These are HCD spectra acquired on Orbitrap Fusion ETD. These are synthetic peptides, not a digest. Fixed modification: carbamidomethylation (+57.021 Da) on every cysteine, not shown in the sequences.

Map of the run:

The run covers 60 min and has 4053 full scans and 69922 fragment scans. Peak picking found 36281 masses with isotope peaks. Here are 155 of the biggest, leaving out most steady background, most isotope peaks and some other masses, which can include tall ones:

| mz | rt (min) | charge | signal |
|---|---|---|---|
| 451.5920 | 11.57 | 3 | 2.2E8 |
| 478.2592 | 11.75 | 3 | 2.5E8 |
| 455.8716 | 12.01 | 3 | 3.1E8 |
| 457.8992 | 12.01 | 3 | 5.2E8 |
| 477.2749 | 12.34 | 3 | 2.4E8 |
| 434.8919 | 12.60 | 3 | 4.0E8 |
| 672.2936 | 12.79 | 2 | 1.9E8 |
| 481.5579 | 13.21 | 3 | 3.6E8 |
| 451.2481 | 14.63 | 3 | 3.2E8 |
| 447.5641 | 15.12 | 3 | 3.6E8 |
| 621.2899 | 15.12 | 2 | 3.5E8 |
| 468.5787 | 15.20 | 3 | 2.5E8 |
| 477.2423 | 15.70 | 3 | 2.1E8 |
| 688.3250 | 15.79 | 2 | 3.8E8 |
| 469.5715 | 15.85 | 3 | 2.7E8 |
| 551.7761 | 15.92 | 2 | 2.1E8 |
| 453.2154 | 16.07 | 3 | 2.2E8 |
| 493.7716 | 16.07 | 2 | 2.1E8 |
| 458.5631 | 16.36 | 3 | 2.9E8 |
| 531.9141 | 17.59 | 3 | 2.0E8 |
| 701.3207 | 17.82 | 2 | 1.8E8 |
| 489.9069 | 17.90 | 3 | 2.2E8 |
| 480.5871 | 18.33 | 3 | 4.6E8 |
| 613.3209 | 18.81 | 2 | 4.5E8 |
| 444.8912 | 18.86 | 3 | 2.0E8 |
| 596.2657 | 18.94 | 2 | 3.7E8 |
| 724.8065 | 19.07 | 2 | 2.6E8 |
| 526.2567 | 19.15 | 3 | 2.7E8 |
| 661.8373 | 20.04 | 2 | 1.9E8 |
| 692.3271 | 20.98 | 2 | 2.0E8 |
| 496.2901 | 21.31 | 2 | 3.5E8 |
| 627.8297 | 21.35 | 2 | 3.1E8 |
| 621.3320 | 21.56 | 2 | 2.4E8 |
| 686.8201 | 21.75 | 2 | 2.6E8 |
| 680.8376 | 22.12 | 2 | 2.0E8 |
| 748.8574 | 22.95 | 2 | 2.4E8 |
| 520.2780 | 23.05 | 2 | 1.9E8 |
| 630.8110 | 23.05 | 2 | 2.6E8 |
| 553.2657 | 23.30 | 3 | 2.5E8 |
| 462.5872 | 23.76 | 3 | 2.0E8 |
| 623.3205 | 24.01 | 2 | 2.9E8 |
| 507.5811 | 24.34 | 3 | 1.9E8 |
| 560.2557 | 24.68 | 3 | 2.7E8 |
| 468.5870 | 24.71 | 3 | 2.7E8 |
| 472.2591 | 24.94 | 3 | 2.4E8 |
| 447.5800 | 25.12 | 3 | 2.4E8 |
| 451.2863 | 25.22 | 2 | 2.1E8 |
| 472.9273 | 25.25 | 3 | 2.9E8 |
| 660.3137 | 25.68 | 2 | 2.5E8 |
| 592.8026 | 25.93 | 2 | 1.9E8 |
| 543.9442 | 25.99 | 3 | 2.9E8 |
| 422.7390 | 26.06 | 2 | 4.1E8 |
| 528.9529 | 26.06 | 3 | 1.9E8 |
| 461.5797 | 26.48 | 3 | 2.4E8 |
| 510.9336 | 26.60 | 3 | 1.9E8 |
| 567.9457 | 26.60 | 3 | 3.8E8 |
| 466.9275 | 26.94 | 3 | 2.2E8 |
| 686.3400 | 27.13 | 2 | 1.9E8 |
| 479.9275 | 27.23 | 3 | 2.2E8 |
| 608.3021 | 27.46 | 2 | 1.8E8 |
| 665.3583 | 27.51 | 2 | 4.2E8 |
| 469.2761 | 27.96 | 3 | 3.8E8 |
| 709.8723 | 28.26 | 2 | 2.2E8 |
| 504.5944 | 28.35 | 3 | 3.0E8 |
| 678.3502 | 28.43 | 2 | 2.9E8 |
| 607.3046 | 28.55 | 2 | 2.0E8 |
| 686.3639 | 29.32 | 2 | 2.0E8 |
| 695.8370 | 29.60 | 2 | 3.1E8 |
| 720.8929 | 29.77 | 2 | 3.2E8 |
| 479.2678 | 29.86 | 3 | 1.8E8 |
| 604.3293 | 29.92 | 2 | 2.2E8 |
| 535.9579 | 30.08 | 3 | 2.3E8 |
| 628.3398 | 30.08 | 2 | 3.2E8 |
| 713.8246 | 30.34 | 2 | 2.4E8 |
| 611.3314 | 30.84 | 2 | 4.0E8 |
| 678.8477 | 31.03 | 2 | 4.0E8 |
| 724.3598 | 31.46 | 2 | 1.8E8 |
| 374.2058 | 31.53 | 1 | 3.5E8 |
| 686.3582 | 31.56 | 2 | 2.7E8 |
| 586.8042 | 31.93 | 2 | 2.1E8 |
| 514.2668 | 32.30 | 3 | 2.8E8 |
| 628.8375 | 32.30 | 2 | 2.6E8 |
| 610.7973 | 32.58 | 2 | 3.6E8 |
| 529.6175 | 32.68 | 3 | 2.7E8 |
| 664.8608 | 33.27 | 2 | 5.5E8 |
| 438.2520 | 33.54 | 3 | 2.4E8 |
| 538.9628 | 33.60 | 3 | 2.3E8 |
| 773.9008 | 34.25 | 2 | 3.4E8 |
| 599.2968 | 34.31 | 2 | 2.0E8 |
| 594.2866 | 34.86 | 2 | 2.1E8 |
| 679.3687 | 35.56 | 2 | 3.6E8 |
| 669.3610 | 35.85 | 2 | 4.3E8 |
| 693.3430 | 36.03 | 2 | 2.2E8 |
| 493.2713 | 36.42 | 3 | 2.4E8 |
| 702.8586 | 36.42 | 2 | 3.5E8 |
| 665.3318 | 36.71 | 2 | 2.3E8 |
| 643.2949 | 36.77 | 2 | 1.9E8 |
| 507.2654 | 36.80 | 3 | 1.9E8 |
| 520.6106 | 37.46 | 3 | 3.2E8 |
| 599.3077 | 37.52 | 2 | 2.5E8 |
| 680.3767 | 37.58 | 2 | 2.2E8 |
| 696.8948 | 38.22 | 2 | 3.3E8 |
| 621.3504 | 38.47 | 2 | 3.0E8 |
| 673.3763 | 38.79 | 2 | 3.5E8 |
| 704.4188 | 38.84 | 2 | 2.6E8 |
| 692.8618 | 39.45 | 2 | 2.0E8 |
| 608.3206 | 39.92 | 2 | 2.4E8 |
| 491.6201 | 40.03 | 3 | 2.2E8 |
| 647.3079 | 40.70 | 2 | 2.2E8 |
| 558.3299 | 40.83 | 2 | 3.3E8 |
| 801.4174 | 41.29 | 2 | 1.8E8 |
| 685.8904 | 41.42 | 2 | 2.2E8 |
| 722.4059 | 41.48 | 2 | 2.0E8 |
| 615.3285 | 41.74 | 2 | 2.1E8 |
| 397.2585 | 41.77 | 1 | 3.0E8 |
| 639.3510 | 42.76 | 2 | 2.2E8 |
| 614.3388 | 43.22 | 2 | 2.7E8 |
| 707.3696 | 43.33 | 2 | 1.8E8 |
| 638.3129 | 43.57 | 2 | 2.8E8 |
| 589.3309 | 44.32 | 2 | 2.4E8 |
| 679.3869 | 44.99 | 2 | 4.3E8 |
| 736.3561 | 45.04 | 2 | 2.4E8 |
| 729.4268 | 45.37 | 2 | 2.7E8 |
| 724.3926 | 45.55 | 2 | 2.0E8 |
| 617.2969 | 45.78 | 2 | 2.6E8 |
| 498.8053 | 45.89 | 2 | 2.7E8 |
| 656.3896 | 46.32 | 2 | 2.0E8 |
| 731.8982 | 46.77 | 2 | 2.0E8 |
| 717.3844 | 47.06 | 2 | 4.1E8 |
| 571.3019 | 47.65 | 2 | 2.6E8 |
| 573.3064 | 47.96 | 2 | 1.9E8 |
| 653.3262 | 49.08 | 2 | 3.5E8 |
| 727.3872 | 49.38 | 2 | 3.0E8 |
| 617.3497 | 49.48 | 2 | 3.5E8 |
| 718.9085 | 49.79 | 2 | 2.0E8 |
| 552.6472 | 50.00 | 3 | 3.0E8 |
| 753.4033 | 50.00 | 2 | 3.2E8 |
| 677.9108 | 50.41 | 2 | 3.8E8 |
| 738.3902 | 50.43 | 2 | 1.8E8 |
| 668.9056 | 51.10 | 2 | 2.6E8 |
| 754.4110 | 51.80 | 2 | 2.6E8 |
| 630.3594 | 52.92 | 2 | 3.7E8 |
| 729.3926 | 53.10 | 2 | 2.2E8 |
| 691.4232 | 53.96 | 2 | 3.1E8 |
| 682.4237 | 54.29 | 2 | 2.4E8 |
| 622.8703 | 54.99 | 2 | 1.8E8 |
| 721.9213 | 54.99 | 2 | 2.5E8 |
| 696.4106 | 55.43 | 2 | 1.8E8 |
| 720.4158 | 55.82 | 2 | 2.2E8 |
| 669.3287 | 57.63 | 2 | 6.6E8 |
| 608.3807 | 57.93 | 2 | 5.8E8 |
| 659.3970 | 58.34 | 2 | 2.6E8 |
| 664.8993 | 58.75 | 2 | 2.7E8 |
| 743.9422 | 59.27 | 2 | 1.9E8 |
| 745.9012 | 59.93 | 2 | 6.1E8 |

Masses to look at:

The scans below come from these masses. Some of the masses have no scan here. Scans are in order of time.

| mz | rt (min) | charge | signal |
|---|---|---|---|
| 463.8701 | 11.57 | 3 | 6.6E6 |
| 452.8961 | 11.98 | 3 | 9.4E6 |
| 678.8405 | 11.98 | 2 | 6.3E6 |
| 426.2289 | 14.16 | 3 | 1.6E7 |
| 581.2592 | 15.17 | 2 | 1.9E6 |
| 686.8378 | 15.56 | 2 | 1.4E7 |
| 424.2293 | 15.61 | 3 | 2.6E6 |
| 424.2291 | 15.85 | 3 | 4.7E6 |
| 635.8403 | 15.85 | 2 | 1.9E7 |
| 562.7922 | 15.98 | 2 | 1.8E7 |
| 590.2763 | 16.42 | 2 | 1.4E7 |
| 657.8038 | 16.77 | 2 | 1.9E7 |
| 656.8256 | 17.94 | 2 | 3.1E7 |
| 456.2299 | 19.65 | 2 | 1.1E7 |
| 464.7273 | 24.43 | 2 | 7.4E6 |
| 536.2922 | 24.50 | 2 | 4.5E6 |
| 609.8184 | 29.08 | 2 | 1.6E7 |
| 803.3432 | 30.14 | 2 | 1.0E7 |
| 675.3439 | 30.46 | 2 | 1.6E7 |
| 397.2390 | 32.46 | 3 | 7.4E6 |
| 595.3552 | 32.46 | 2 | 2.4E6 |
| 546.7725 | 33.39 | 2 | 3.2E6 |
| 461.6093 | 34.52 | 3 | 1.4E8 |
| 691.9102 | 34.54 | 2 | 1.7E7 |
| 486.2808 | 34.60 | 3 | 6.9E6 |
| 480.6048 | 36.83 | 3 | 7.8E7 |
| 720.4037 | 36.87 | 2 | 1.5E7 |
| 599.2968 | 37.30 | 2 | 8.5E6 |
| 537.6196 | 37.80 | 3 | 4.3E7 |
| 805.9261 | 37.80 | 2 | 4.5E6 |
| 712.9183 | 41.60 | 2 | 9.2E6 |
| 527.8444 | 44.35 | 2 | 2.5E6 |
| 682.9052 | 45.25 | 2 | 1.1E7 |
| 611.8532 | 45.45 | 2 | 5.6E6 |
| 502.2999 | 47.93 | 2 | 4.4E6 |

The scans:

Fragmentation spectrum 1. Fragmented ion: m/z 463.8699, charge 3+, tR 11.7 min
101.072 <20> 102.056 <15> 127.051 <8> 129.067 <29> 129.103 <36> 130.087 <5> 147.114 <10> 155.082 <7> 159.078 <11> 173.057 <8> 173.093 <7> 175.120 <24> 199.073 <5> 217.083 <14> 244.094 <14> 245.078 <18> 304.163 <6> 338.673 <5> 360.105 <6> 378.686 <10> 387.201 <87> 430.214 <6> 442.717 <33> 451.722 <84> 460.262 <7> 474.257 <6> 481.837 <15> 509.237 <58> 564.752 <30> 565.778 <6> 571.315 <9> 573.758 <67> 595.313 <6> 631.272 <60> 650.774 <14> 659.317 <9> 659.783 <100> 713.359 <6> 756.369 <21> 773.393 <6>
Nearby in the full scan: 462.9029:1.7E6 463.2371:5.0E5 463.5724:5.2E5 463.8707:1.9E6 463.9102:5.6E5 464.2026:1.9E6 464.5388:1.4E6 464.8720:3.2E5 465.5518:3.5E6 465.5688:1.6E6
Ranking:
* AGAGSGSSPGGQSPASD (low, 60%)
* GWEEDEDPERK (very low, 10%)
Another sequence also explains some of the peaks.
Peak identities under the best match: 101.072: a2, 129.067: b2

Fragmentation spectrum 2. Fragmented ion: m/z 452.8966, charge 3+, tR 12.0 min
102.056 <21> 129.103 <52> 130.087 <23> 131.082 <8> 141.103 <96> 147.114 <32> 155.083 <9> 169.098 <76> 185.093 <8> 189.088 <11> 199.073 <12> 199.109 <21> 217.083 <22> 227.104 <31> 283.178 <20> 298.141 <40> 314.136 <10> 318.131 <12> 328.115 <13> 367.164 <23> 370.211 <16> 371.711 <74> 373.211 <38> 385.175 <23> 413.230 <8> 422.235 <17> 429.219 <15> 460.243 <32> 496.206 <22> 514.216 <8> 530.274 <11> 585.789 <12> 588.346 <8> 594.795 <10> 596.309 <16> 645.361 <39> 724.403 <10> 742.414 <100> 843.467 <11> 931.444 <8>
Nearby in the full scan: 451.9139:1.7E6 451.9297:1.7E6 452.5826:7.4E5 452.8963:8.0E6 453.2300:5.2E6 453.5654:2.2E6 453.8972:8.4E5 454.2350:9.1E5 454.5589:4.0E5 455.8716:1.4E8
Ranking:
* (+26)-AAESETPGKSPEK (high, 90%)
Peak identities: 102.056: imm. E, 129.103: y1-H2O, 130.087: y1-NH3, 141.103: a2, 147.114: y1, 155.083: PG internal, 169.098: b2, 185.093: SP internal, 189.088: ES-CO internal, 199.073: ES-H2O internal, 199.109: TP internal, 217.083: ES internal, 227.104: PE internal, 283.178: PGK internal, 298.141: b3, 314.136: SPE internal, 318.131: SET internal, 367.164: b4-H2O, 370.211: PGKS internal, 371.711: y7++, 373.211: y3, 385.175: b4, 413.230: y8-H2O++, 422.235: y8++, 460.243: y4, 496.206: b5-H2O, 514.216: b5, 530.274: y10++, 585.789: y11-H2O++, 594.795: y11++, 596.309: PGKSPE internal, 645.361: y6, 724.403: y7-H2O, 742.414: y7, 843.467: y8

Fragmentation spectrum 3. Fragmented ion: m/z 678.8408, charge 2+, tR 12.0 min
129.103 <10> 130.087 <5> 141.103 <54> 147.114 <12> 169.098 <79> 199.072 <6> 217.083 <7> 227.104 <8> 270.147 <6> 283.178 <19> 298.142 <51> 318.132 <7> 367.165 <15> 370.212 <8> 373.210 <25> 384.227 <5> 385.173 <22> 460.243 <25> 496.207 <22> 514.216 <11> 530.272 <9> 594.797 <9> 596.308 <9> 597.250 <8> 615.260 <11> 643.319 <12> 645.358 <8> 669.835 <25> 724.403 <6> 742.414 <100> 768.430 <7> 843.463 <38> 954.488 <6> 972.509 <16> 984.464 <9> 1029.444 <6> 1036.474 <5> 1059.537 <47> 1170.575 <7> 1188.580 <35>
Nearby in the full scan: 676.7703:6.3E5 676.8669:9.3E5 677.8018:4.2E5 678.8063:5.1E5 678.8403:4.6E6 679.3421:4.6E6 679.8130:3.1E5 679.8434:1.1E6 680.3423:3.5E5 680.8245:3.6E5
Same neutral mass as scan 2, in a different charge state and at about the same time. Recurring here: scan 2's y1, y3, y4, y6, y7, y8, y10++ and y11++.
Ranking:
* (+26)-AAESETPGKSPEK (moderate, 65%)
Peak identities: 129.103: y1-H2O, 130.087: y1-NH3, 141.103: a2, 147.114: y1, 169.098: b2, 199.072: ES-H2O internal, 217.083: ES internal, 227.104: PE internal, 270.147: a3, 283.178: PGK internal, 298.142: b3, 318.132: SET internal, 367.165: b4-H2O, 370.212: PGKS internal, 373.210: y3, 384.227: TPGK internal, 385.173: b4, 460.243: y4, 496.207: b5-H2O, 514.216: b5, 530.272: y10++, 594.797: y11++, 596.308: PGKSPE internal, 597.250: b6-H2O, 615.260: b6, 645.358: y6, 669.835: prec-H2O++, 724.403: y7-H2O, 742.414: y7, 843.463: y8, 954.488: y9-H2O, 972.509: y9, 984.464: b10, 1059.537: y10, 1170.575: y11-H2O, 1188.580: y11

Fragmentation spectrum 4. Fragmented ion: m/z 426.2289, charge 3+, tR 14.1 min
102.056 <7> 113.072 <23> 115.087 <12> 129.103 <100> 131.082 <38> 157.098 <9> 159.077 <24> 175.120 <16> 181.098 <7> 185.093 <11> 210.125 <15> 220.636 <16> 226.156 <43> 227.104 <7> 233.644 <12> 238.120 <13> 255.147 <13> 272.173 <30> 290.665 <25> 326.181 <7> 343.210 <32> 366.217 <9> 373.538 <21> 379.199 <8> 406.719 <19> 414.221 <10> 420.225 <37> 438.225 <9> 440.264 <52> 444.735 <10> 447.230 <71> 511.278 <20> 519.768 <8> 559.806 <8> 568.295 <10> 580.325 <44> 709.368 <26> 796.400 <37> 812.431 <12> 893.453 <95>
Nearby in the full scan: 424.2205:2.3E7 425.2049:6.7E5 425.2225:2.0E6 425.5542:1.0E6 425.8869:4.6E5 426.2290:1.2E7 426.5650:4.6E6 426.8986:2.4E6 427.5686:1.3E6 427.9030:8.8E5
Ranking:
* GTPKPSEGT(-h2o)PAPR (high, 85%)
Peak identities: 102.056: imm. E, 131.082: a2, 157.098: PS-CO internal, 159.077: b2, 175.120: y1, 181.098: T(-h2o)P internal, 185.093: PS internal, 220.636: y4++, 226.156: PK internal, 238.120: b3-H2O, 255.147: y2-NH3, 272.173: y2, 290.665: y6++, 326.181: y3-NH3, 343.210: y3, 366.217: b4-H2O, 373.538: y11+++, 420.225: prec-H2O+++, 438.225: y9-H2O++, 440.264: y4, 447.230: y9++, 511.278: y10++, 559.806: y11++, 580.325: y6, 709.368: y7, 796.400: y8, 893.453: y9

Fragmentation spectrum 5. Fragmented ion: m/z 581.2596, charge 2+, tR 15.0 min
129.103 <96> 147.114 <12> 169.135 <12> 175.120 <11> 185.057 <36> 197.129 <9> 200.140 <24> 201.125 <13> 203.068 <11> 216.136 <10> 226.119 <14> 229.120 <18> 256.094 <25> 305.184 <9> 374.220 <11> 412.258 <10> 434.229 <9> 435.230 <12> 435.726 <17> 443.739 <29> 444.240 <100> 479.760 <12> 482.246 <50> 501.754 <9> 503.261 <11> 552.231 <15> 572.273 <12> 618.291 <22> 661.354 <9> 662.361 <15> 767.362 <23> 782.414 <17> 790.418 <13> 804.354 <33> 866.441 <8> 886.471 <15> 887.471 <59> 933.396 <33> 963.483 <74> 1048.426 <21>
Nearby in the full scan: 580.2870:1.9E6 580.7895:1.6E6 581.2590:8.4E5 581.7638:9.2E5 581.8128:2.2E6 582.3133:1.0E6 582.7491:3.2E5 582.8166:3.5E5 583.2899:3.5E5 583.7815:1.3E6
Ranking:
* LDEGEDEAQR (very high, 99%)
Peak identities: 175.120: y1, 201.125: a2, 229.120: b2, 374.220: y3, 503.261: y4, 618.291: y5, 804.354: y7, 933.396: y8, 1048.426: y9

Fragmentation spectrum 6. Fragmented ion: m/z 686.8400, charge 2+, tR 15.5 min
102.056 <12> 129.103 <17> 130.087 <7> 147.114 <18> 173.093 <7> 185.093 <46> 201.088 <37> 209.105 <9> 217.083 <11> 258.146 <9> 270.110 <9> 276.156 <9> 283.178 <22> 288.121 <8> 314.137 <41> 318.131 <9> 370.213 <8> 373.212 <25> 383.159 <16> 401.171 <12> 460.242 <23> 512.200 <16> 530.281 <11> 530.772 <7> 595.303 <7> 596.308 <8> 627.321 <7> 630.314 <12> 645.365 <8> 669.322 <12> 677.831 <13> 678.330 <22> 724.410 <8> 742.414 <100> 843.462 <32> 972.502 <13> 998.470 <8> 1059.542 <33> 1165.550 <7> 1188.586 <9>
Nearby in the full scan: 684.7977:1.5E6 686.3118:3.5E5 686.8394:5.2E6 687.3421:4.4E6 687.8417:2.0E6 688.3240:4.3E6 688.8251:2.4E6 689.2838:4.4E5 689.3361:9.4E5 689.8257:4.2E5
Compared with scan 2, this peptide measures about 16.00 Da heavier. The peaks in common include scan 2's y1, y3, y4, y6, y7, y8 and y10++. Moved by the same mass: scan 2's b2 to 185.093, b3 to 314.137, b4 to 401.171.
Ranking:
* (ac)-AAESETPGKSPEK (high, 90%)
Peak identities: 102.056: imm. E, 129.103: y1-H2O, 130.087: y1-NH3, 147.114: y1, 173.093: AE-CO internal, 185.093: b2, 201.088: AE internal, 217.083: ES internal, 258.146: y2-H2O, 270.110: AES-H2O internal, 276.156: y2, 283.178: PGK internal, 288.121: AES internal, 314.137: b3, 318.131: SET internal, 370.213: PGKS internal, 373.212: y3, 383.159: b4-H2O, 401.171: b4, 460.242: y4, 512.200: b5-H2O, 530.281: y10++, 596.308: PGKSPE internal, 630.314: y12++, 645.365: y6, 677.831: prec-H2O++, 678.330: prec-NH3++, 724.410: y7-H2O, 742.414: y7, 843.462: y8, 972.502: y9, 1059.542: y10, 1188.586: y11

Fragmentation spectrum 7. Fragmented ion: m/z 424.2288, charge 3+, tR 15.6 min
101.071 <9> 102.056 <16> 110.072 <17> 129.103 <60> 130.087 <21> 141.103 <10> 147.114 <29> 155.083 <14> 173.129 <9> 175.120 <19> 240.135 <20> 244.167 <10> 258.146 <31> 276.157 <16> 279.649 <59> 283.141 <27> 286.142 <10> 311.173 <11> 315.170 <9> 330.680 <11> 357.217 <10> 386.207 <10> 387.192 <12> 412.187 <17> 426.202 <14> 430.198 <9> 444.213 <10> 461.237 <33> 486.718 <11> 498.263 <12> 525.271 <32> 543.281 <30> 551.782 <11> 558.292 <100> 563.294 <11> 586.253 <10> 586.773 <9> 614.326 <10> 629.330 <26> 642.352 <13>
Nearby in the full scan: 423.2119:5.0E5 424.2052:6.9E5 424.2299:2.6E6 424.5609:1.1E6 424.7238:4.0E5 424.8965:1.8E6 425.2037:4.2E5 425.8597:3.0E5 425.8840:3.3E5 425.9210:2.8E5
Ranking:
* KADEVVAPGQEK (very high, 99%)
Peak identities: 101.071: imm. Q, 102.056: imm. E, 129.103: y1-H2O, 130.087: y1-NH3, 147.114: y1, 155.083: PG internal, 258.146: y2-H2O, 276.157: y2, 279.649: y5++, 283.141: PGQ internal, 315.170: b3, 386.207: y3-H2O, 387.192: y3-NH3, 412.187: PGQE internal, 426.202: b4-H2O, 444.213: b4, 461.237: y4, 498.263: b10++, 525.271: b5-H2O, 543.281: b5, 558.292: y5, 629.330: y6, 642.352: b6

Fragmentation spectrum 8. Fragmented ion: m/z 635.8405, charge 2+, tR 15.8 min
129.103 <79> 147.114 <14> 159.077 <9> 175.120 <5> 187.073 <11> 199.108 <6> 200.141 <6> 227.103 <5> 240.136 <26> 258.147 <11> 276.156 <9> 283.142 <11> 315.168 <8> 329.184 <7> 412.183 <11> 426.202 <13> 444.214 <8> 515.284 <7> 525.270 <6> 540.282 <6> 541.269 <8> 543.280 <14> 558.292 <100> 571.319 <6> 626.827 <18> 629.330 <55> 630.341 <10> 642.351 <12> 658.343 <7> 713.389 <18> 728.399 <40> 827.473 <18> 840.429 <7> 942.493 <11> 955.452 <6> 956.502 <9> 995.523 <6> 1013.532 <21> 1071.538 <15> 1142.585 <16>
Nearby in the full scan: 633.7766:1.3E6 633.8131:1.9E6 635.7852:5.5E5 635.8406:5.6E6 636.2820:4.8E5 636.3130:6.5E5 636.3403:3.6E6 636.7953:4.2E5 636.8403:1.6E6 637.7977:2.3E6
The same neutral mass as scan 7, at another charge and at about the same time. Shared peaks include scan 7's b3, b4, b5, b6, y1, y2, y5 and y6.
Ranking:
* KADEVVAPGQEK (very high, 99%)
Peak identities: 129.103: y1-H2O, 147.114: y1, 159.077: AD-CO internal, 187.073: AD internal, 200.141: b2, 258.147: y2-H2O, 276.156: y2, 283.142: PGQ internal, 315.168: b3, 412.183: PGQE internal, 426.202: b4-H2O, 444.214: b4, 515.284: a5, 525.270: b5-H2O, 540.282: y5-H2O, 541.269: y5-NH3, 543.280: b5, 558.292: y5, 629.330: y6, 630.341: y6 13C, 642.351: b6, 713.389: b7, 728.399: y7, 827.473: y8, 956.502: y9, 995.523: b10, 1071.538: y10, 1142.585: y11

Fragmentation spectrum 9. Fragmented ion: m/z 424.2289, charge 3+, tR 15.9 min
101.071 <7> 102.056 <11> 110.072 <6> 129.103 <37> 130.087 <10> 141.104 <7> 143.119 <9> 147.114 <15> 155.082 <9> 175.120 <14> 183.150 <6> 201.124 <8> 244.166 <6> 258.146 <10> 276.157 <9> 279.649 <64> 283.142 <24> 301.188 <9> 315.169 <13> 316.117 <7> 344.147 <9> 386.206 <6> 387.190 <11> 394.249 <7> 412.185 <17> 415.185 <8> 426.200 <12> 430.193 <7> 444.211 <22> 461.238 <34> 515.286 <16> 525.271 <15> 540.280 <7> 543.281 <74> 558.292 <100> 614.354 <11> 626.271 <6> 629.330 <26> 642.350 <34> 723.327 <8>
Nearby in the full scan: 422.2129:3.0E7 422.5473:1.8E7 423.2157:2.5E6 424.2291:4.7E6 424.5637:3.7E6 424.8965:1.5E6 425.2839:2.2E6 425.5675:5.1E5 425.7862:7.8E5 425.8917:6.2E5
Same precursor as scan 7 and at about the same time. Recurring here: scan 7's b5, b6, y1, y2, y4, y5, y5++ and y6.
Ranking:
* KADEVVAPGQEK (very high, 99%)
Peak identities: 101.071: imm. Q, 102.056: imm. E, 129.103: y1-H2O, 130.087: y1-NH3, 147.114: y1, 155.082: PG internal, 258.146: y2-H2O, 276.157: y2, 279.649: y5++, 283.142: PGQ internal, 315.169: b3, 316.117: ADE internal, 344.147: DEV internal, 386.206: y3-H2O, 387.190: y3-NH3, 412.185: PGQE internal, 415.185: ADEV internal, 426.200: b4-H2O, 444.211: b4, 461.238: y4, 515.286: a5, 525.271: b5-H2O, 540.280: y5-H2O, 543.281: b5, 558.292: y5, 614.354: a6, 629.330: y6, 642.350: b6

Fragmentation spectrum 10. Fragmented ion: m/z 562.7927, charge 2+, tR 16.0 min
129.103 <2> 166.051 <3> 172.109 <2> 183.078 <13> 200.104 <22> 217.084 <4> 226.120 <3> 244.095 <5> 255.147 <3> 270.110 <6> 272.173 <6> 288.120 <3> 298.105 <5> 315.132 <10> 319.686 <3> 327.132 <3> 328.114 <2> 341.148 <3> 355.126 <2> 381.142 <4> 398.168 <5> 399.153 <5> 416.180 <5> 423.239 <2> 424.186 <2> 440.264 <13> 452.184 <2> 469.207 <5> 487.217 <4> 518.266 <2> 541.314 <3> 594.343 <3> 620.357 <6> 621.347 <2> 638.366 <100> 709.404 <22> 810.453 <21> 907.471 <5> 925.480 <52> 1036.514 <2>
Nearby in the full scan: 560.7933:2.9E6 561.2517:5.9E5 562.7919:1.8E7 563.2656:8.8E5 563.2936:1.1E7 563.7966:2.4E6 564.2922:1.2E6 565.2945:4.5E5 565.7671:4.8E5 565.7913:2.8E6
Ranking:
* AQDTAPTPAPR (very high, 99%)
Peak identities: 172.109: a2, 183.078: b2-NH3, 200.104: b2, 217.084: DT internal, 244.095: QD internal, 255.147: y2-NH3, 270.110: DTA-H2O internal, 272.173: y2, 288.120: DTA internal, 298.105: b3-NH3, 315.132: b3, 319.686: y6++, 398.168: b4-H2O, 399.153: b4-NH3, 416.180: b4, 423.239: y4-NH3, 440.264: y4, 469.207: b5-H2O, 487.217: b5, 518.266: y10-H2O++, 541.314: y5, 620.357: y6-H2O, 638.366: y6, 709.404: y7, 810.453: y8, 907.471: y9-H2O, 925.480: y9, 1036.514: y10-NH3

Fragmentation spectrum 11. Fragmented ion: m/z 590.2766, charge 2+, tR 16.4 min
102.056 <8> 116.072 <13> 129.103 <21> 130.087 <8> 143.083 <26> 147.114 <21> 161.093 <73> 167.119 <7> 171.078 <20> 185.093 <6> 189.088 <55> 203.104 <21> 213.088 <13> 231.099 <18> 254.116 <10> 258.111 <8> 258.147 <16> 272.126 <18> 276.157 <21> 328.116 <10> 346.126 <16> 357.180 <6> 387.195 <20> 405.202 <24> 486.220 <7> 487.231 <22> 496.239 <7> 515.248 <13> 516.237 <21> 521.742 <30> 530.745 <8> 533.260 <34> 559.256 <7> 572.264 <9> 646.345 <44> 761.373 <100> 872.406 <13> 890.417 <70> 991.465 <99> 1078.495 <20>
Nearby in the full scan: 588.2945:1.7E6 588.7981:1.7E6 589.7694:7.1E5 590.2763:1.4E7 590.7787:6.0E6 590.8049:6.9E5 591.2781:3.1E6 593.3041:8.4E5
Ranking:
* TSTEDIQEEK (very high, 99%)
Peak identities: 102.056: imm. E, 129.103: y1-H2O, 130.087: y1-NH3, 147.114: y1, 161.093: a2, 171.078: b2-H2O, 189.088: b2, 203.104: TE-CO internal, 213.088: TE-H2O internal, 231.099: TE internal, 258.111: QE internal, 258.147: y2-H2O, 272.126: b3-H2O, 276.157: y2, 328.116: TED-H2O internal, 346.126: TED internal, 357.180: DIQ internal, 387.195: y3-H2O, 405.202: y3, 486.220: EDIQ internal, 487.231: y8-H2O++, 496.239: y8++, 515.248: y4-H2O, 516.237: y4-NH3, 530.745: y9-H2O++, 533.260: y4, 646.345: y5, 761.373: y6, 872.406: y7-H2O, 890.417: y7, 991.465: y8, 1078.495: y9

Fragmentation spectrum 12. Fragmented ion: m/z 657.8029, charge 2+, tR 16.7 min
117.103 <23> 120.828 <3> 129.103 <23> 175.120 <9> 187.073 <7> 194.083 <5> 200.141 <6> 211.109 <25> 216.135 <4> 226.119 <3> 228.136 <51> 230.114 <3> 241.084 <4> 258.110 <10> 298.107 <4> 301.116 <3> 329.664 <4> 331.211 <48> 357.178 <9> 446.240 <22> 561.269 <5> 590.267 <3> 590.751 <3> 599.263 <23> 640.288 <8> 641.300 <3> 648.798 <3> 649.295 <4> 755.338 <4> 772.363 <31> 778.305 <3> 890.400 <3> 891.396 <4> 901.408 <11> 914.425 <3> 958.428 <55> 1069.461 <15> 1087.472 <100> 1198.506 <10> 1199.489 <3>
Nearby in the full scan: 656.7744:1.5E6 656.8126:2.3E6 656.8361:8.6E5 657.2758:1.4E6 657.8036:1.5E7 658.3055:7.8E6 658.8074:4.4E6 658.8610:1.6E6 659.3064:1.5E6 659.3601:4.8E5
Ranking:
* VQEGENPDDGVR (very high, 99%)
Peak identities: 175.120: y1, 187.073: EG internal, 200.141: a2, 211.109: b2-NH3, 228.136: b2, 230.114: QE-CO internal, 258.110: QE internal, 301.116: GEN internal, 329.664: y6++, 331.211: y3, 357.178: b3, 446.240: y4, 561.269: y5, 599.263: y11-H2O++, 648.798: prec-H2O++, 649.295: prec-NH3++, 755.338: y7-NH3, 772.363: y7, 901.408: y8, 958.428: y9, 1069.461: y10-H2O, 1087.472: y10, 1198.506: y11-NH3

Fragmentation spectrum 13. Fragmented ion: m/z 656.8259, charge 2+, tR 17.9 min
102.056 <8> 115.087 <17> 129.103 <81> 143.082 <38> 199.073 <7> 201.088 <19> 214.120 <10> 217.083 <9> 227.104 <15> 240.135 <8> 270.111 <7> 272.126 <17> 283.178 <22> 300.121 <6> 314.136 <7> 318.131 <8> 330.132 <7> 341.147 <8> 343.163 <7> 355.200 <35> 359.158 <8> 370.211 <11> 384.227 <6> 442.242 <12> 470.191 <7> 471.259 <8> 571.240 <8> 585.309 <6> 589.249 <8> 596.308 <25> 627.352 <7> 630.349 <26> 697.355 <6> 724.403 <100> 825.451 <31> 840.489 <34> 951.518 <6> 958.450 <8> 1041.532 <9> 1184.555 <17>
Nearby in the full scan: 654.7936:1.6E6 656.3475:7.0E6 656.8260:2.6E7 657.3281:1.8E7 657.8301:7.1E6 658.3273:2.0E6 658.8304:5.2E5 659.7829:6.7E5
Ranking: none found

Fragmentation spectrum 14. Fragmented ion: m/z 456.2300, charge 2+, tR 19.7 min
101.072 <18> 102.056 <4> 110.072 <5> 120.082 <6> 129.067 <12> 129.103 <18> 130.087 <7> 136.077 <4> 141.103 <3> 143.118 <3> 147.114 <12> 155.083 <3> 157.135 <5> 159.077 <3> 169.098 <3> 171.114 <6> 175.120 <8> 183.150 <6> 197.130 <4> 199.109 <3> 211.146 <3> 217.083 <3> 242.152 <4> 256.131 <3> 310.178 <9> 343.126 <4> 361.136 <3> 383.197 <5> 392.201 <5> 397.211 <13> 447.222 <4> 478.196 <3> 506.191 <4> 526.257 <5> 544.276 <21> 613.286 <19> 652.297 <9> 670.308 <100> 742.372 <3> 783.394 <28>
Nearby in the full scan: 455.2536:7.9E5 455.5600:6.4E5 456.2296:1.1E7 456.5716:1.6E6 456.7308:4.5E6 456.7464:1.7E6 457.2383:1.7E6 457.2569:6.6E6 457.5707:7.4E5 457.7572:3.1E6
Ranking:
* GALGSESYK (very high, 99%)
Peak identities: 101.072: a2, 102.056: imm. E, 129.067: b2, 129.103: y1-H2O, 130.087: y1-NH3, 136.077: imm. Y, 143.118: LG-CO internal, 147.114: y1, 171.114: LG internal, 217.083: SE internal, 242.152: b3, 310.178: y2, 361.136: GSES internal, 383.197: y7-H2O++, 392.201: y7++, 397.211: y3, 447.222: prec-H2O++, 526.257: y4, 613.286: y5, 652.297: y6-H2O, 670.308: y6, 783.394: y7

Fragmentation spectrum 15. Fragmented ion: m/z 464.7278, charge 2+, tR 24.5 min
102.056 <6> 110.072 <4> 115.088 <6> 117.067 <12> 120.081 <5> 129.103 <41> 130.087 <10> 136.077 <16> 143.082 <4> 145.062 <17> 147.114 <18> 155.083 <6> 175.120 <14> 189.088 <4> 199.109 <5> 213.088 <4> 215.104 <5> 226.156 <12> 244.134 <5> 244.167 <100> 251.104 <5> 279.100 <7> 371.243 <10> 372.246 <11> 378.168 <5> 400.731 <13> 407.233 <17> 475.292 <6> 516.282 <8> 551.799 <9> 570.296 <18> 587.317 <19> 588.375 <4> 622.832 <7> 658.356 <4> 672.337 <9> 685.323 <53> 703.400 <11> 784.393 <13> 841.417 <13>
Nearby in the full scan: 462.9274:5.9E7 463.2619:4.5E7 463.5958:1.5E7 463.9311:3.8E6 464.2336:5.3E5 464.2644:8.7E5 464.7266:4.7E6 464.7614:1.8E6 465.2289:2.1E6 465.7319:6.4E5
Ranking:
* SGVDYYPK (very high, 99%)
Peak identities: 117.067: a2, 129.103: y1-H2O, 130.087: y1-NH3, 136.077: imm. Y, 145.062: b2, 147.114: y1, 215.104: VD internal, 226.156: y2-H2O, 244.134: b3, 244.167: y2, 251.104: DY-CO internal, 279.100: DY internal, 378.168: VDY internal, 407.233: y3, 570.296: y4, 685.323: y5, 784.393: y6, 841.417: y7

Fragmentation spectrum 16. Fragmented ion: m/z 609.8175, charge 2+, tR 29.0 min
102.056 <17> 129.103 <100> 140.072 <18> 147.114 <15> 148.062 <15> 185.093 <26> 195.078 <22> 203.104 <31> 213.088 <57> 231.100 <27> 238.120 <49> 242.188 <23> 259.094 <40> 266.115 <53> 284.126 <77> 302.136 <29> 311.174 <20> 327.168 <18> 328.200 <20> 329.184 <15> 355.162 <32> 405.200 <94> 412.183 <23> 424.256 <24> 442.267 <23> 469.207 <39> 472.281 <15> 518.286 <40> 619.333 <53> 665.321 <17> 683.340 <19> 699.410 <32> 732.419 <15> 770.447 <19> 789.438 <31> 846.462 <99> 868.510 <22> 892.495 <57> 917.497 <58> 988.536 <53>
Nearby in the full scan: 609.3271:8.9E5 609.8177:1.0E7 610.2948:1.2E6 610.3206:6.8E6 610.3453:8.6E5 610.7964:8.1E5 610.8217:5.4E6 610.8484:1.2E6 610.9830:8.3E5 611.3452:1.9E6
Ranking:
* ETAAGGLTLKEE (very high, 99%)
Peak identities: 102.056: a1, 148.062: y1, 203.104: a2, 213.088: b2-H2O, 231.100: b2, 242.188: LK internal, 259.094: y2-H2O, 284.126: b3-H2O, 302.136: b3, 329.184: GGLT internal, 355.162: b4-H2O, 405.200: y3, 412.183: b5-H2O, 469.207: b6-H2O, 472.281: TLKE internal, 518.286: y4, 619.333: y5, 683.340: b8-H2O, 732.419: y6, 789.438: y7, 846.462: y8, 917.497: y9, 988.536: y10

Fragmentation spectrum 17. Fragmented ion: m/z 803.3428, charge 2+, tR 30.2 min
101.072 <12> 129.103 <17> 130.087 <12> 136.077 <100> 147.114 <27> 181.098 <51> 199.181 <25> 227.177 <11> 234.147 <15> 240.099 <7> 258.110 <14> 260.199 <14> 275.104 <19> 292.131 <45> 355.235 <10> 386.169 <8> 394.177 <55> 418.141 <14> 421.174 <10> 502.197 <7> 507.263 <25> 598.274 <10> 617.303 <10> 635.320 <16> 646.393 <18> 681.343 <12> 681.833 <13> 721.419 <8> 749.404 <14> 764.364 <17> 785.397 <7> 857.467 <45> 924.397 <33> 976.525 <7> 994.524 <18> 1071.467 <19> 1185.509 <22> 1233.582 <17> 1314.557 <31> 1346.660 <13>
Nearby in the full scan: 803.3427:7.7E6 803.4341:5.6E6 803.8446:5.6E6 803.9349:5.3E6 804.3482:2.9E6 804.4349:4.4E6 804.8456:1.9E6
Ranking:
* YQENFCEQICSK (very high, 99%)
Peak identities: 101.072: imm. Q, 129.103: y1-H2O, 130.087: y1-NH3, 136.077: imm. Y, 147.114: y1, 234.147: y2, 240.099: QE-H2O internal, 258.110: QE internal, 275.104: b2-NH3, 292.131: b2, 394.177: y3, 418.141: CEQ internal, 421.174: b3, 507.263: y4, 635.320: y5, 764.364: y6, 924.397: y7, 1071.467: y8, 1185.509: y9, 1314.557: y10

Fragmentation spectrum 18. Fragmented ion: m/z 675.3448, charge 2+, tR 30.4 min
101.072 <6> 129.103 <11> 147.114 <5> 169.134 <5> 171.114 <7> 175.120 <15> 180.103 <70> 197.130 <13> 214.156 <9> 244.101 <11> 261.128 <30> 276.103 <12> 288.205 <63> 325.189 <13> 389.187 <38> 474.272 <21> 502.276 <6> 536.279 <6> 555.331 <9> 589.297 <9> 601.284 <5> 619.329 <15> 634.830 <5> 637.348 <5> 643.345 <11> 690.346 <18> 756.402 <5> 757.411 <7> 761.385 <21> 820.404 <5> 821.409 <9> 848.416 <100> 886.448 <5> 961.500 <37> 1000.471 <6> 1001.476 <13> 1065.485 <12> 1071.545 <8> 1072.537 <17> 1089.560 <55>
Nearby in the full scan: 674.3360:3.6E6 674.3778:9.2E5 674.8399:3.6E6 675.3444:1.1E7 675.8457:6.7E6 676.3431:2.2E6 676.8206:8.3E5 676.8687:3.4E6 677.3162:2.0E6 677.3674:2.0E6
Ranking:
* IM(ox)QISATDADIR (very high, 99%)
Peak identities: 101.072: imm. Q, 175.120: y1, 197.130: b2-CH4SO, 261.128: b2, 276.103: M(ox)Q internal, 288.205: y2, 325.189: b3-CH4SO, 389.187: b3, 474.272: y4, 502.276: b4, 536.279: y10-H2O++, 643.345: prec-CH4SO++, 690.346: y6, 761.385: b7, 848.416: y8, 961.500: y9, 1071.545: y10-H2O, 1072.537: y10-NH3, 1089.560: y10

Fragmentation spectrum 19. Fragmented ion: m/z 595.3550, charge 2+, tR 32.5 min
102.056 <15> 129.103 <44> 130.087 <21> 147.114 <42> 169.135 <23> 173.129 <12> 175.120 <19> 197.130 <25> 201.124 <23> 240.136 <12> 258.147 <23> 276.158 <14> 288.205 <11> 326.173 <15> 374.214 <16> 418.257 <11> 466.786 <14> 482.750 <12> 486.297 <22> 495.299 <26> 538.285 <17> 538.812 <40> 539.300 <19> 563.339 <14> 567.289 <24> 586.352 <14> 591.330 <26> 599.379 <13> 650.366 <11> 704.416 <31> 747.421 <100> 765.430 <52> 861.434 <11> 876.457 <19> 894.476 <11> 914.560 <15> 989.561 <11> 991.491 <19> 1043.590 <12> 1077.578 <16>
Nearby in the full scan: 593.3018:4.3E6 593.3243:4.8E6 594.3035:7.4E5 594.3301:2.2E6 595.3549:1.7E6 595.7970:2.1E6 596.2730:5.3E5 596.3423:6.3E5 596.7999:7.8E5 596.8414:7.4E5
Ranking:
* ISGPHVLPIEK (very high, 99%)
Peak identities: 102.056: imm. E, 129.103: y1-H2O, 130.087: y1-NH3, 147.114: y1, 173.129: a2, 201.124: b2, 240.136: b3-H2O, 258.147: b3, 276.158: y2, 418.257: y7++, 466.786: y8++, 486.297: y4, 495.299: y9++, 538.812: y10++, 563.339: a6, 586.352: prec-H2O++, 591.330: b6, 599.379: y5, 704.416: b7, 914.560: b9, 1043.590: b10

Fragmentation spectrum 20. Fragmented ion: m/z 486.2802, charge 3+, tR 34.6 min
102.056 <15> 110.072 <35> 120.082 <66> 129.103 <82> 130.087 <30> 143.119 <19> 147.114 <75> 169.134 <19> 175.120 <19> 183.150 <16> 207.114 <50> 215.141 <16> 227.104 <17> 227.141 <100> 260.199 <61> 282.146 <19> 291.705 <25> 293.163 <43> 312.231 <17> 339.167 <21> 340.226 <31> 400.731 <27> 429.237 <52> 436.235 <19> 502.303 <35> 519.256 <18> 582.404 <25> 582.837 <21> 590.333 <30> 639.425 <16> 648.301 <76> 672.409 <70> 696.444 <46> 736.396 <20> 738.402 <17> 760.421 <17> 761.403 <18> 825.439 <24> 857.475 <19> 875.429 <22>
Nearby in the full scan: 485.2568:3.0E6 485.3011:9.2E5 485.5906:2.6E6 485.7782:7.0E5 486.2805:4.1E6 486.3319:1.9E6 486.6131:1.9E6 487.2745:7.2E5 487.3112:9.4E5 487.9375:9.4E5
Ranking:
* (ac)-LHPEELGGPPLKK (moderate, 75%)
Peak identities: 102.056: imm. E, 110.072: imm. H, 129.103: y1-H2O, 130.087: y1-NH3, 147.114: y1, 291.705: y5++, 293.163: b2, 519.256: b4, 582.404: y5, 582.837: y11++, 639.425: y6, 648.301: b5, 696.444: y7, 761.403: b6, 875.429: b8

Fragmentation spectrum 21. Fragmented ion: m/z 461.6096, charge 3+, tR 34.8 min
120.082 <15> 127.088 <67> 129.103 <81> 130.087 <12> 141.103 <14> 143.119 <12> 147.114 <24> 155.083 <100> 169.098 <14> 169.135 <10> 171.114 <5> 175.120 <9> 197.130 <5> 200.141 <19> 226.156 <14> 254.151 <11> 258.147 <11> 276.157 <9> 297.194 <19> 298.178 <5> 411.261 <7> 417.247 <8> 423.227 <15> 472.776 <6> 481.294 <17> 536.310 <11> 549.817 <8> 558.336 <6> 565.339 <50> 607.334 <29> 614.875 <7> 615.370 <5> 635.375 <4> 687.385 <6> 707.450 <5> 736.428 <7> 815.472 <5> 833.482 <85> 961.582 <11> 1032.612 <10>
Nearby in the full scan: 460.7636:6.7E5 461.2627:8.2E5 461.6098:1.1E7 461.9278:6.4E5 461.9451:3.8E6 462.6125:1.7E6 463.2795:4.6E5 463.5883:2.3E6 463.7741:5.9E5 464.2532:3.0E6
Ranking:
* GPVPAKPTVLFEK (very high, 99%)
Peak identities: 120.082: imm. F, 127.088: a2, 129.103: y1-H2O, 130.087: y1-NH3, 141.103: PA-CO internal, 147.114: y1, 155.083: b2, 169.098: PA internal, 169.135: PV-CO internal, 197.130: PV internal, 200.141: AK internal, 226.156: a3, 254.151: b3, 258.147: y2-H2O, 276.157: y2, 297.194: PAK internal, 298.178: PTV internal, 411.261: PTVL internal, 417.247: y7++, 423.227: y3, 472.776: y8-NH3++, 481.294: y8++, 536.310: y4, 558.336: PTVLF internal, 565.339: y10++, 614.875: y11++, 615.370: y11++ 13C, 635.375: y5, 687.385: PTVLFE internal, 736.428: y6, 815.472: y7-H2O, 833.482: y7, 961.582: y8, 1032.612: y9

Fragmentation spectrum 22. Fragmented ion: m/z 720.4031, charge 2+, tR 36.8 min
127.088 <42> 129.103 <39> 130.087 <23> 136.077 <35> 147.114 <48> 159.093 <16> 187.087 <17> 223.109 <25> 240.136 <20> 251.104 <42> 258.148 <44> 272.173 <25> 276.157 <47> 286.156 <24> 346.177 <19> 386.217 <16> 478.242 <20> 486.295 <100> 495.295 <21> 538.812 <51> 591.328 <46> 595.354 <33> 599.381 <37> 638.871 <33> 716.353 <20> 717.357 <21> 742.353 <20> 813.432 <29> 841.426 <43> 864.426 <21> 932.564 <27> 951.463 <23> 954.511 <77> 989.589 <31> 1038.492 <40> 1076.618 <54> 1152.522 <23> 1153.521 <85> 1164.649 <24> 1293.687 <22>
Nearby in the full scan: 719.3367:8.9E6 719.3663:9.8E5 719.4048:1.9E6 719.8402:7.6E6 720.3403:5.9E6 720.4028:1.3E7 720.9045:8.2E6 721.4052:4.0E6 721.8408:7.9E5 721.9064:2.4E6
Relative to scan 19, this peptide measures about 250.10 Da heavier. The peaks in common include scan 19's y1, y2, y4, y5, y9++ and y10++. Shifted by that mass: scan 19's b6 to 841.426 (b8 here), b7 to 954.511 (b9 here), b9 to 1164.649 (b11 here), b10 to 1293.687 (b12 here).
Ranking:
* YSISGPHVLPIEK (very high, 99%)
Peak identities: 129.103: y1-H2O, 130.087: y1-NH3, 136.077: imm. Y, 147.114: y1, 223.109: a2, 251.104: b2, 258.148: y2-H2O, 276.157: y2, 346.177: b3-H2O, 486.295: y4, 495.295: y9++, 538.812: y10++, 595.354: y11++, 599.381: y5, 638.871: y12++, 742.353: b7, 813.432: a8, 841.426: b8, 932.564: y8, 954.511: b9, 989.589: y9, 1076.618: y10, 1164.649: b11, 1293.687: b12

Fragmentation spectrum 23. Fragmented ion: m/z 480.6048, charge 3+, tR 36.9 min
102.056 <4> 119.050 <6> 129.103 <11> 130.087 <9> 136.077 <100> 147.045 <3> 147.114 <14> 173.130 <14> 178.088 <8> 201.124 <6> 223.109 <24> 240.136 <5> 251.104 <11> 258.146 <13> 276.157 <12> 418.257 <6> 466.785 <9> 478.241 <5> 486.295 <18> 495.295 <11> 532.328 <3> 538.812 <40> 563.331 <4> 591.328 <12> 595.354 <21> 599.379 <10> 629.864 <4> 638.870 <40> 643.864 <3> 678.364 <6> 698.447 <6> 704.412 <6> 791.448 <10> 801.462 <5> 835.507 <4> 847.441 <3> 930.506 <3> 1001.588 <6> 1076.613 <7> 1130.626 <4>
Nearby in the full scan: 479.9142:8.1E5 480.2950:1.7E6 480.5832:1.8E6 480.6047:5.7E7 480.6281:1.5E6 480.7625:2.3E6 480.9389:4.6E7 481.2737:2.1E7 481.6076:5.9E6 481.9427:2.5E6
Same neutral mass as scan 22, in a different charge state and at about the same time. The peaks in common include scan 22's y2, y4, y5, y9++, y10, y10++, y11++ and y12++.
Ranking:
* YSISGPHVLPIEK (very high, 99%)
Peak identities: 102.056: imm. E, 129.103: y1-H2O, 130.087: y1-NH3, 136.077: imm. Y, 147.114: y1, 173.130: SI-CO internal, 201.124: SI internal, 223.109: a2, 251.104: b2, 258.146: y2-H2O, 276.157: y2, 418.257: y7++, 466.785: y8++, 486.295: y4, 495.295: y9++, 538.812: y10++, 595.354: y11++, 599.379: y5, 629.864: y12-H2O++, 638.870: y12++, 698.447: y6, 835.507: y7, 1076.613: y10

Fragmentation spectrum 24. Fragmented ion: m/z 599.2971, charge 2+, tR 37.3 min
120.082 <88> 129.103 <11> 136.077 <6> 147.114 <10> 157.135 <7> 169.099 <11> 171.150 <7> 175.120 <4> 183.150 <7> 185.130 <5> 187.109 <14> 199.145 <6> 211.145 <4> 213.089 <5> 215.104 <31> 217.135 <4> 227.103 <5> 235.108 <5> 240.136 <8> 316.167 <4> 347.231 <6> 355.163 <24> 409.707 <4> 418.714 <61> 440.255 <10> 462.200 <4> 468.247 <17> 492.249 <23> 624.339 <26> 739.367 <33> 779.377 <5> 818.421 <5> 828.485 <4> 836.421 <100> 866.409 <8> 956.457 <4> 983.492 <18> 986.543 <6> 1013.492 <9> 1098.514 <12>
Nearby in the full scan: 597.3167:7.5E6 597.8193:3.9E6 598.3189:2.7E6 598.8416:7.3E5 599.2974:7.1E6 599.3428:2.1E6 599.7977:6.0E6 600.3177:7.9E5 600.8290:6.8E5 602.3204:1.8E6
Ranking:
* VDFPDGGYSLK (very high, 99%)
Peak identities: 120.082: imm. F, 129.103: y1-H2O, 136.077: imm. Y, 147.114: y1, 187.109: a2, 213.089: PD internal, 215.104: b2, 347.231: y3, 409.707: y8-H2O++, 418.714: y8++, 492.249: y9++, 624.339: y6, 739.367: y7, 836.421: y8, 983.492: y9, 1098.514: y10

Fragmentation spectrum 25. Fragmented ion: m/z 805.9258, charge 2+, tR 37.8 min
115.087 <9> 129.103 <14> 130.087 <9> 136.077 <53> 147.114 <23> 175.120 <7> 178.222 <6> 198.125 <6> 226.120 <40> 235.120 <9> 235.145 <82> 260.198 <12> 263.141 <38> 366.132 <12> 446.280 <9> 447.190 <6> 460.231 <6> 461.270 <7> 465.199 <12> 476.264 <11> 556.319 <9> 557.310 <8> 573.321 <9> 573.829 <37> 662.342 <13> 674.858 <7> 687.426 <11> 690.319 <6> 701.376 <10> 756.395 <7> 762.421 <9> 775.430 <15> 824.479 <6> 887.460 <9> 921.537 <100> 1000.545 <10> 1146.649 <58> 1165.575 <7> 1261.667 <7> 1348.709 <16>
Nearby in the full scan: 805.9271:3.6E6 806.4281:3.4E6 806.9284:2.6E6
Ranking:
* VYSDPQPHIQWLK (very high, 99%)
Peak identities: 129.103: y1-H2O, 130.087: y1-NH3, 136.077: imm. Y, 147.114: y1, 198.125: PQ-CO internal, 226.120: PQ internal, 235.120: PH internal, 235.145: a2, 260.198: y2, 263.141: b2, 366.132: YSD internal, 446.280: y3, 447.190: b4-H2O, 460.231: PQPH internal, 461.270: y7++, 465.199: b4, 476.264: QPHI internal, 557.310: y4-NH3, 573.321: PQPHI internal, 573.829: y9++, 662.342: PHIQW internal, 674.858: y11++, 687.426: y5, 690.319: b6, 701.376: PQPHIQ internal, 756.395: y12++, 775.430: PHIQWL internal, 824.479: y6, 921.537: y7, 1146.649: y9, 1165.575: b10, 1261.667: y10, 1348.709: y11

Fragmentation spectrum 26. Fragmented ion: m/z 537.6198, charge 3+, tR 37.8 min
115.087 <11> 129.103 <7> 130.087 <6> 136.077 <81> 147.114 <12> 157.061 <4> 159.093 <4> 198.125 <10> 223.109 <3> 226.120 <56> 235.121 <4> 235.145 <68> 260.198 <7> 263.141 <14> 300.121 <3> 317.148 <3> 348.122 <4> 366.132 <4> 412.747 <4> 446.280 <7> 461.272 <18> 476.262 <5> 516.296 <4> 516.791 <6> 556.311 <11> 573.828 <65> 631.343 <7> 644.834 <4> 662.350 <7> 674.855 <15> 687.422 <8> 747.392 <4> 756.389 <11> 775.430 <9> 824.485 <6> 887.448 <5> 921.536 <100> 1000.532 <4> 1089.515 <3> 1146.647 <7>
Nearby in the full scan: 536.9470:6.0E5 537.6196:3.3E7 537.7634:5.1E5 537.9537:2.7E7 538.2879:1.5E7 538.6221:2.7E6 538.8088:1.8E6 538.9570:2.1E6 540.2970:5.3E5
Same neutral mass as scan 25, at another charge and at about the same time. Shared peaks include that scan's y5, y6, y7, y7++, y9, y9++, y11++ and y12++.
Ranking:
* VYSDPQPHIQWLK (very high, 99%)
Peak identities: 129.103: y1-H2O, 130.087: y1-NH3, 136.077: imm. Y, 147.114: y1, 159.093: imm. W, 198.125: PQ-CO internal, 226.120: PQ internal, 235.121: PH internal, 235.145: a2, 260.198: y2, 263.141: b2, 300.121: SDP internal, 348.122: YSD-H2O internal, 366.132: YSD internal, 412.747: y6++, 446.280: y3, 461.272: y7++, 476.262: QPHI internal, 516.791: y8-NH3++, 573.828: y9++, 631.343: y10++, 662.350: PHIQW internal, 674.855: y11++, 687.422: y5, 747.392: y12-H2O++, 756.389: y12++, 775.430: PHIQWL internal, 824.485: y6, 921.536: y7, 1146.647: y9

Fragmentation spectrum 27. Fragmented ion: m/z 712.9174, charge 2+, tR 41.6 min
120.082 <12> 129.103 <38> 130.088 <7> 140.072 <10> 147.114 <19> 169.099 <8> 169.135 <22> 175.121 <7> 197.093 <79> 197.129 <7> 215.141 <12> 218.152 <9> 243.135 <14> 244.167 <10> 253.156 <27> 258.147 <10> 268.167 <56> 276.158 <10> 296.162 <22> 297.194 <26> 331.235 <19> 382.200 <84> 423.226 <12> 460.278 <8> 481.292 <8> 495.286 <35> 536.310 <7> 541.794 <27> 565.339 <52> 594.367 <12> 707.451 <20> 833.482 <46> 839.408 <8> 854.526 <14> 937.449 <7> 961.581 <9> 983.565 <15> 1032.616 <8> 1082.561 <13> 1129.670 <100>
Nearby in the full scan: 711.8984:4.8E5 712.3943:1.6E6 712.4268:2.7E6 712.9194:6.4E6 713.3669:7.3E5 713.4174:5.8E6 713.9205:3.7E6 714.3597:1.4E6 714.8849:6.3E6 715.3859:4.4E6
Against scan 21, this peptide measures about 42.01 Da heavier. Shared peaks include that scan's y2, y3, y4, y7, y8, y8++, y9 and y10++. Shifted by that mass: scan 21's b2 to 197.093, b3 to 296.162.
Ranking:
* (ac)-GPVPAKPTVLFEK (high, 85%)
Peak identities: 120.082: imm. F, 129.103: y1-H2O, 130.088: y1-NH3, 147.114: y1, 169.099: a2, 169.135: PV-CO internal, 197.093: b2, 197.129: PV internal, 258.147: y2-H2O, 268.167: a3, 276.158: y2, 296.162: b3, 297.194: PAK internal, 423.226: y3, 481.292: y8++, 536.310: y4, 565.339: y10++, 594.367: PAKPTV internal, 833.482: y7, 961.581: y8, 1032.616: y9, 1129.670: y10

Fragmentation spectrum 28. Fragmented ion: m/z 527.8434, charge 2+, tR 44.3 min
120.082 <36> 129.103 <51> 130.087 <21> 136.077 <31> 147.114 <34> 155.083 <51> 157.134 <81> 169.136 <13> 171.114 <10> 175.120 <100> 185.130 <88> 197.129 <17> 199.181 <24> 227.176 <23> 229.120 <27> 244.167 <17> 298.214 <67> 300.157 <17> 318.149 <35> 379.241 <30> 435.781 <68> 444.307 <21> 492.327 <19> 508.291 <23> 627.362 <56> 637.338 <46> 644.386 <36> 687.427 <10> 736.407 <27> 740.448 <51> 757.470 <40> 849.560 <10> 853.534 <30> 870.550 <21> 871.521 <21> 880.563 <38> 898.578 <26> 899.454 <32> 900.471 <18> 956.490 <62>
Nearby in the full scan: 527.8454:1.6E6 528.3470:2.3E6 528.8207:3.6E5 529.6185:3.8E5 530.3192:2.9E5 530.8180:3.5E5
Ranking:
* ALLLAELRR (very high, 99%)
Peak identities: 157.134: a2, 175.120: y1, 185.130: b2, 199.181: LL-CO internal, 227.176: LL internal, 298.214: b3, 379.241: y6++, 435.781: y7++, 444.307: y3, 492.327: y8++, 627.362: y5-NH3, 644.386: y5, 740.448: y6-NH3, 757.470: y6, 853.534: y7-NH3, 870.550: y7, 880.563: b8

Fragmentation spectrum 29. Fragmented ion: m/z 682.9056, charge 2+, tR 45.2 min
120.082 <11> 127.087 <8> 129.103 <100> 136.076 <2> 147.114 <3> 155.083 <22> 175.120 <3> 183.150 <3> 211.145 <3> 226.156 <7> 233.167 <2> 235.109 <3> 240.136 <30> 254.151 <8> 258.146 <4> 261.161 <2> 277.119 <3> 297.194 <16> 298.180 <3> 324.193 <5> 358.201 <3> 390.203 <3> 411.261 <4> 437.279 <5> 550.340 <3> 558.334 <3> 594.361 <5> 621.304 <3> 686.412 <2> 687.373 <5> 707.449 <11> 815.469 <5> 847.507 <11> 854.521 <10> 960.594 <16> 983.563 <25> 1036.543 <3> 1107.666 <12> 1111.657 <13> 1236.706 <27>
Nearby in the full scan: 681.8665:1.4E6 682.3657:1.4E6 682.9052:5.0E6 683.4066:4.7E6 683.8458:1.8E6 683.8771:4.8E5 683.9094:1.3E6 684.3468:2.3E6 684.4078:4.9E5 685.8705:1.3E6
Relative to scan 21, this peptide measures about 18.01 Da lighter. The peaks in common include scan 21's b2, b3 and y1. Shifted by that mass: that scan's y2 to 258.146, y7 to 815.469.
Ranking:
* GPVPAKPTVLFE(-h2o)K (moderate, 80%)
Peak identities: 120.082: imm. F, 127.087: a2, 129.103: y1-H2O, 147.114: y1, 155.083: b2, 226.156: a3, 240.136: y2-H2O, 254.151: b3, 258.146: y2, 297.194: PAK internal, 298.180: PTV internal, 411.261: PTVL internal, 550.340: b6, 558.334: PTVLF internal, 594.361: PAKPTV internal, 815.469: y7, 847.507: b9, 960.594: b10, 1107.666: b11, 1111.657: y10

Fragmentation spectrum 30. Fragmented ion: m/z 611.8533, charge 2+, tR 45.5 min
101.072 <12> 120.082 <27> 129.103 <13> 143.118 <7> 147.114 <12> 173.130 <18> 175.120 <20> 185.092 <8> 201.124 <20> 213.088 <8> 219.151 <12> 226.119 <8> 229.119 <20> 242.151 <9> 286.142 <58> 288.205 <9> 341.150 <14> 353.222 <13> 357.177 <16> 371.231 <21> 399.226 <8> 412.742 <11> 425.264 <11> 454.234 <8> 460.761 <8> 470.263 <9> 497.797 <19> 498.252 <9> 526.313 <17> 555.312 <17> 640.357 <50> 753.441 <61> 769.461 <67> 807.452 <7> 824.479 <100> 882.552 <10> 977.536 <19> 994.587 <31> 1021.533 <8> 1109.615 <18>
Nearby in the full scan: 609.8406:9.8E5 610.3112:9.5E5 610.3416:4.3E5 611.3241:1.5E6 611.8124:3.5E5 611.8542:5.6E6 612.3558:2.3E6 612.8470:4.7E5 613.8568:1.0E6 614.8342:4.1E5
Ranking:
* LDGLALNTHLR (very high, 99%)
Peak identities: 175.120: y1, 201.124: a2, 229.119: b2, 242.151: GLA internal, 286.142: b3, 288.205: y2, 357.177: DGLA internal, 371.231: a4, 399.226: b4, 412.742: y7++, 425.264: y3, 470.263: b5, 497.797: y9++, 526.313: y4, 555.312: y10++, 640.357: y5, 753.441: y6, 807.452: y7-NH3, 824.479: y7, 994.587: y9, 1109.615: y10

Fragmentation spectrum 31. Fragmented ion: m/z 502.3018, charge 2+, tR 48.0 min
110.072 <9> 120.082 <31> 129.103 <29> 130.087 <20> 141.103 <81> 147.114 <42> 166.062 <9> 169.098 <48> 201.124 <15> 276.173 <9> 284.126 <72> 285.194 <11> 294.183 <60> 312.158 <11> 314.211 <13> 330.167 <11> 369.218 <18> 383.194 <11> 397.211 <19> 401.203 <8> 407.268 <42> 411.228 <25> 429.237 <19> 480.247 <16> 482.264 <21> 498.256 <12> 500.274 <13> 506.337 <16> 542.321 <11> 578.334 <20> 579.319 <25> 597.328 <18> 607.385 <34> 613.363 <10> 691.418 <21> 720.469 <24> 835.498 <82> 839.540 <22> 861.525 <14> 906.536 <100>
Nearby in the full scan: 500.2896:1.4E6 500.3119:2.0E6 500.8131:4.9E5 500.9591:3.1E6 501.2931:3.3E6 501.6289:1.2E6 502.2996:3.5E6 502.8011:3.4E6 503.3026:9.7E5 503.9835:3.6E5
Ranking:
* PADITVLFK (high, 90%)
Peak identities: 120.082: imm. F, 129.103: y1-H2O, 130.087: y1-NH3, 141.103: a2, 147.114: y1, 169.098: b2, 201.124: TV internal, 276.173: y2-H2O, 284.126: b3, 294.183: y2, 312.158: DIT-H2O internal, 314.211: ITV internal, 330.167: DIT internal, 369.218: a4, 397.211: b4, 401.203: ADIT internal, 407.268: y3, 429.237: DITV internal, 480.247: b5-H2O, 498.256: b5, 506.337: y4, 579.319: b6-H2O, 597.328: b6, 607.385: y5, 720.469: y6, 835.498: y7, 906.536: y8

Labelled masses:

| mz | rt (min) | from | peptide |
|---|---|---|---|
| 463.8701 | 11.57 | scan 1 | AGAGSGSSPGGQSPASD (uncertain) |
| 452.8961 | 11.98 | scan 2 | (+26)-AAESETPGKSPEK |
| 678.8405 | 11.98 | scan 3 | (+26)-AAESETPGKSPEK (uncertain) |
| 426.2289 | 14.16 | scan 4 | GTPKPSEGT(-h2o)PAPR |
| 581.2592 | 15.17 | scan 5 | LDEGEDEAQR |
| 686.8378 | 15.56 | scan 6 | (ac)-AAESETPGKSPEK |
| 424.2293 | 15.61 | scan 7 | KADEVVAPGQEK |
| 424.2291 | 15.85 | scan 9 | KADEVVAPGQEK |
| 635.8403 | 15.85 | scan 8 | KADEVVAPGQEK |
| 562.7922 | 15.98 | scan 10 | AQDTAPTPAPR |
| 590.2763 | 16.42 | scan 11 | TSTEDIQEEK |
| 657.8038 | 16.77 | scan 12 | VQEGENPDDGVR |
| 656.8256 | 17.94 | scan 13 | no label |
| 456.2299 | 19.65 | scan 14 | GALGSESYK |
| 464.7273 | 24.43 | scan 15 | SGVDYYPK |
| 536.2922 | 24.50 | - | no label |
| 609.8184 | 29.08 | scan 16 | ETAAGGLTLKEE |
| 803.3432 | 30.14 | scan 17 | YQENFCEQICSK |
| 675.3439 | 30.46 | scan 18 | IM(ox)QISATDADIR |
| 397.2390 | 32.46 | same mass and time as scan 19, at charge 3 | ISGPHVLPIEK |
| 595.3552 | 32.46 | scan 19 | ISGPHVLPIEK |
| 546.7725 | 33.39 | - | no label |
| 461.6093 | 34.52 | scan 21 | GPVPAKPTVLFEK |
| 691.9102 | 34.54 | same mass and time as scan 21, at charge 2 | GPVPAKPTVLFEK |
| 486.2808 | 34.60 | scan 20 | (ac)-LHPEELGGPPLKK (uncertain) |
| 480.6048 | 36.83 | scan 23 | YSISGPHVLPIEK |
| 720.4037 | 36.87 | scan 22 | YSISGPHVLPIEK |
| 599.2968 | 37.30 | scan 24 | VDFPDGGYSLK |
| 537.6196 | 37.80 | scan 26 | VYSDPQPHIQWLK |
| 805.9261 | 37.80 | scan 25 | VYSDPQPHIQWLK |
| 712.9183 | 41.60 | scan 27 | (ac)-GPVPAKPTVLFEK |
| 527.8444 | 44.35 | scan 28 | ALLLAELRR |
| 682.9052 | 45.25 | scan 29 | GPVPAKPTVLFE(-h2o)K (uncertain) |
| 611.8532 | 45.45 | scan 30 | LDGLALNTHLR |
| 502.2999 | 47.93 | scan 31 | PADITVLFK |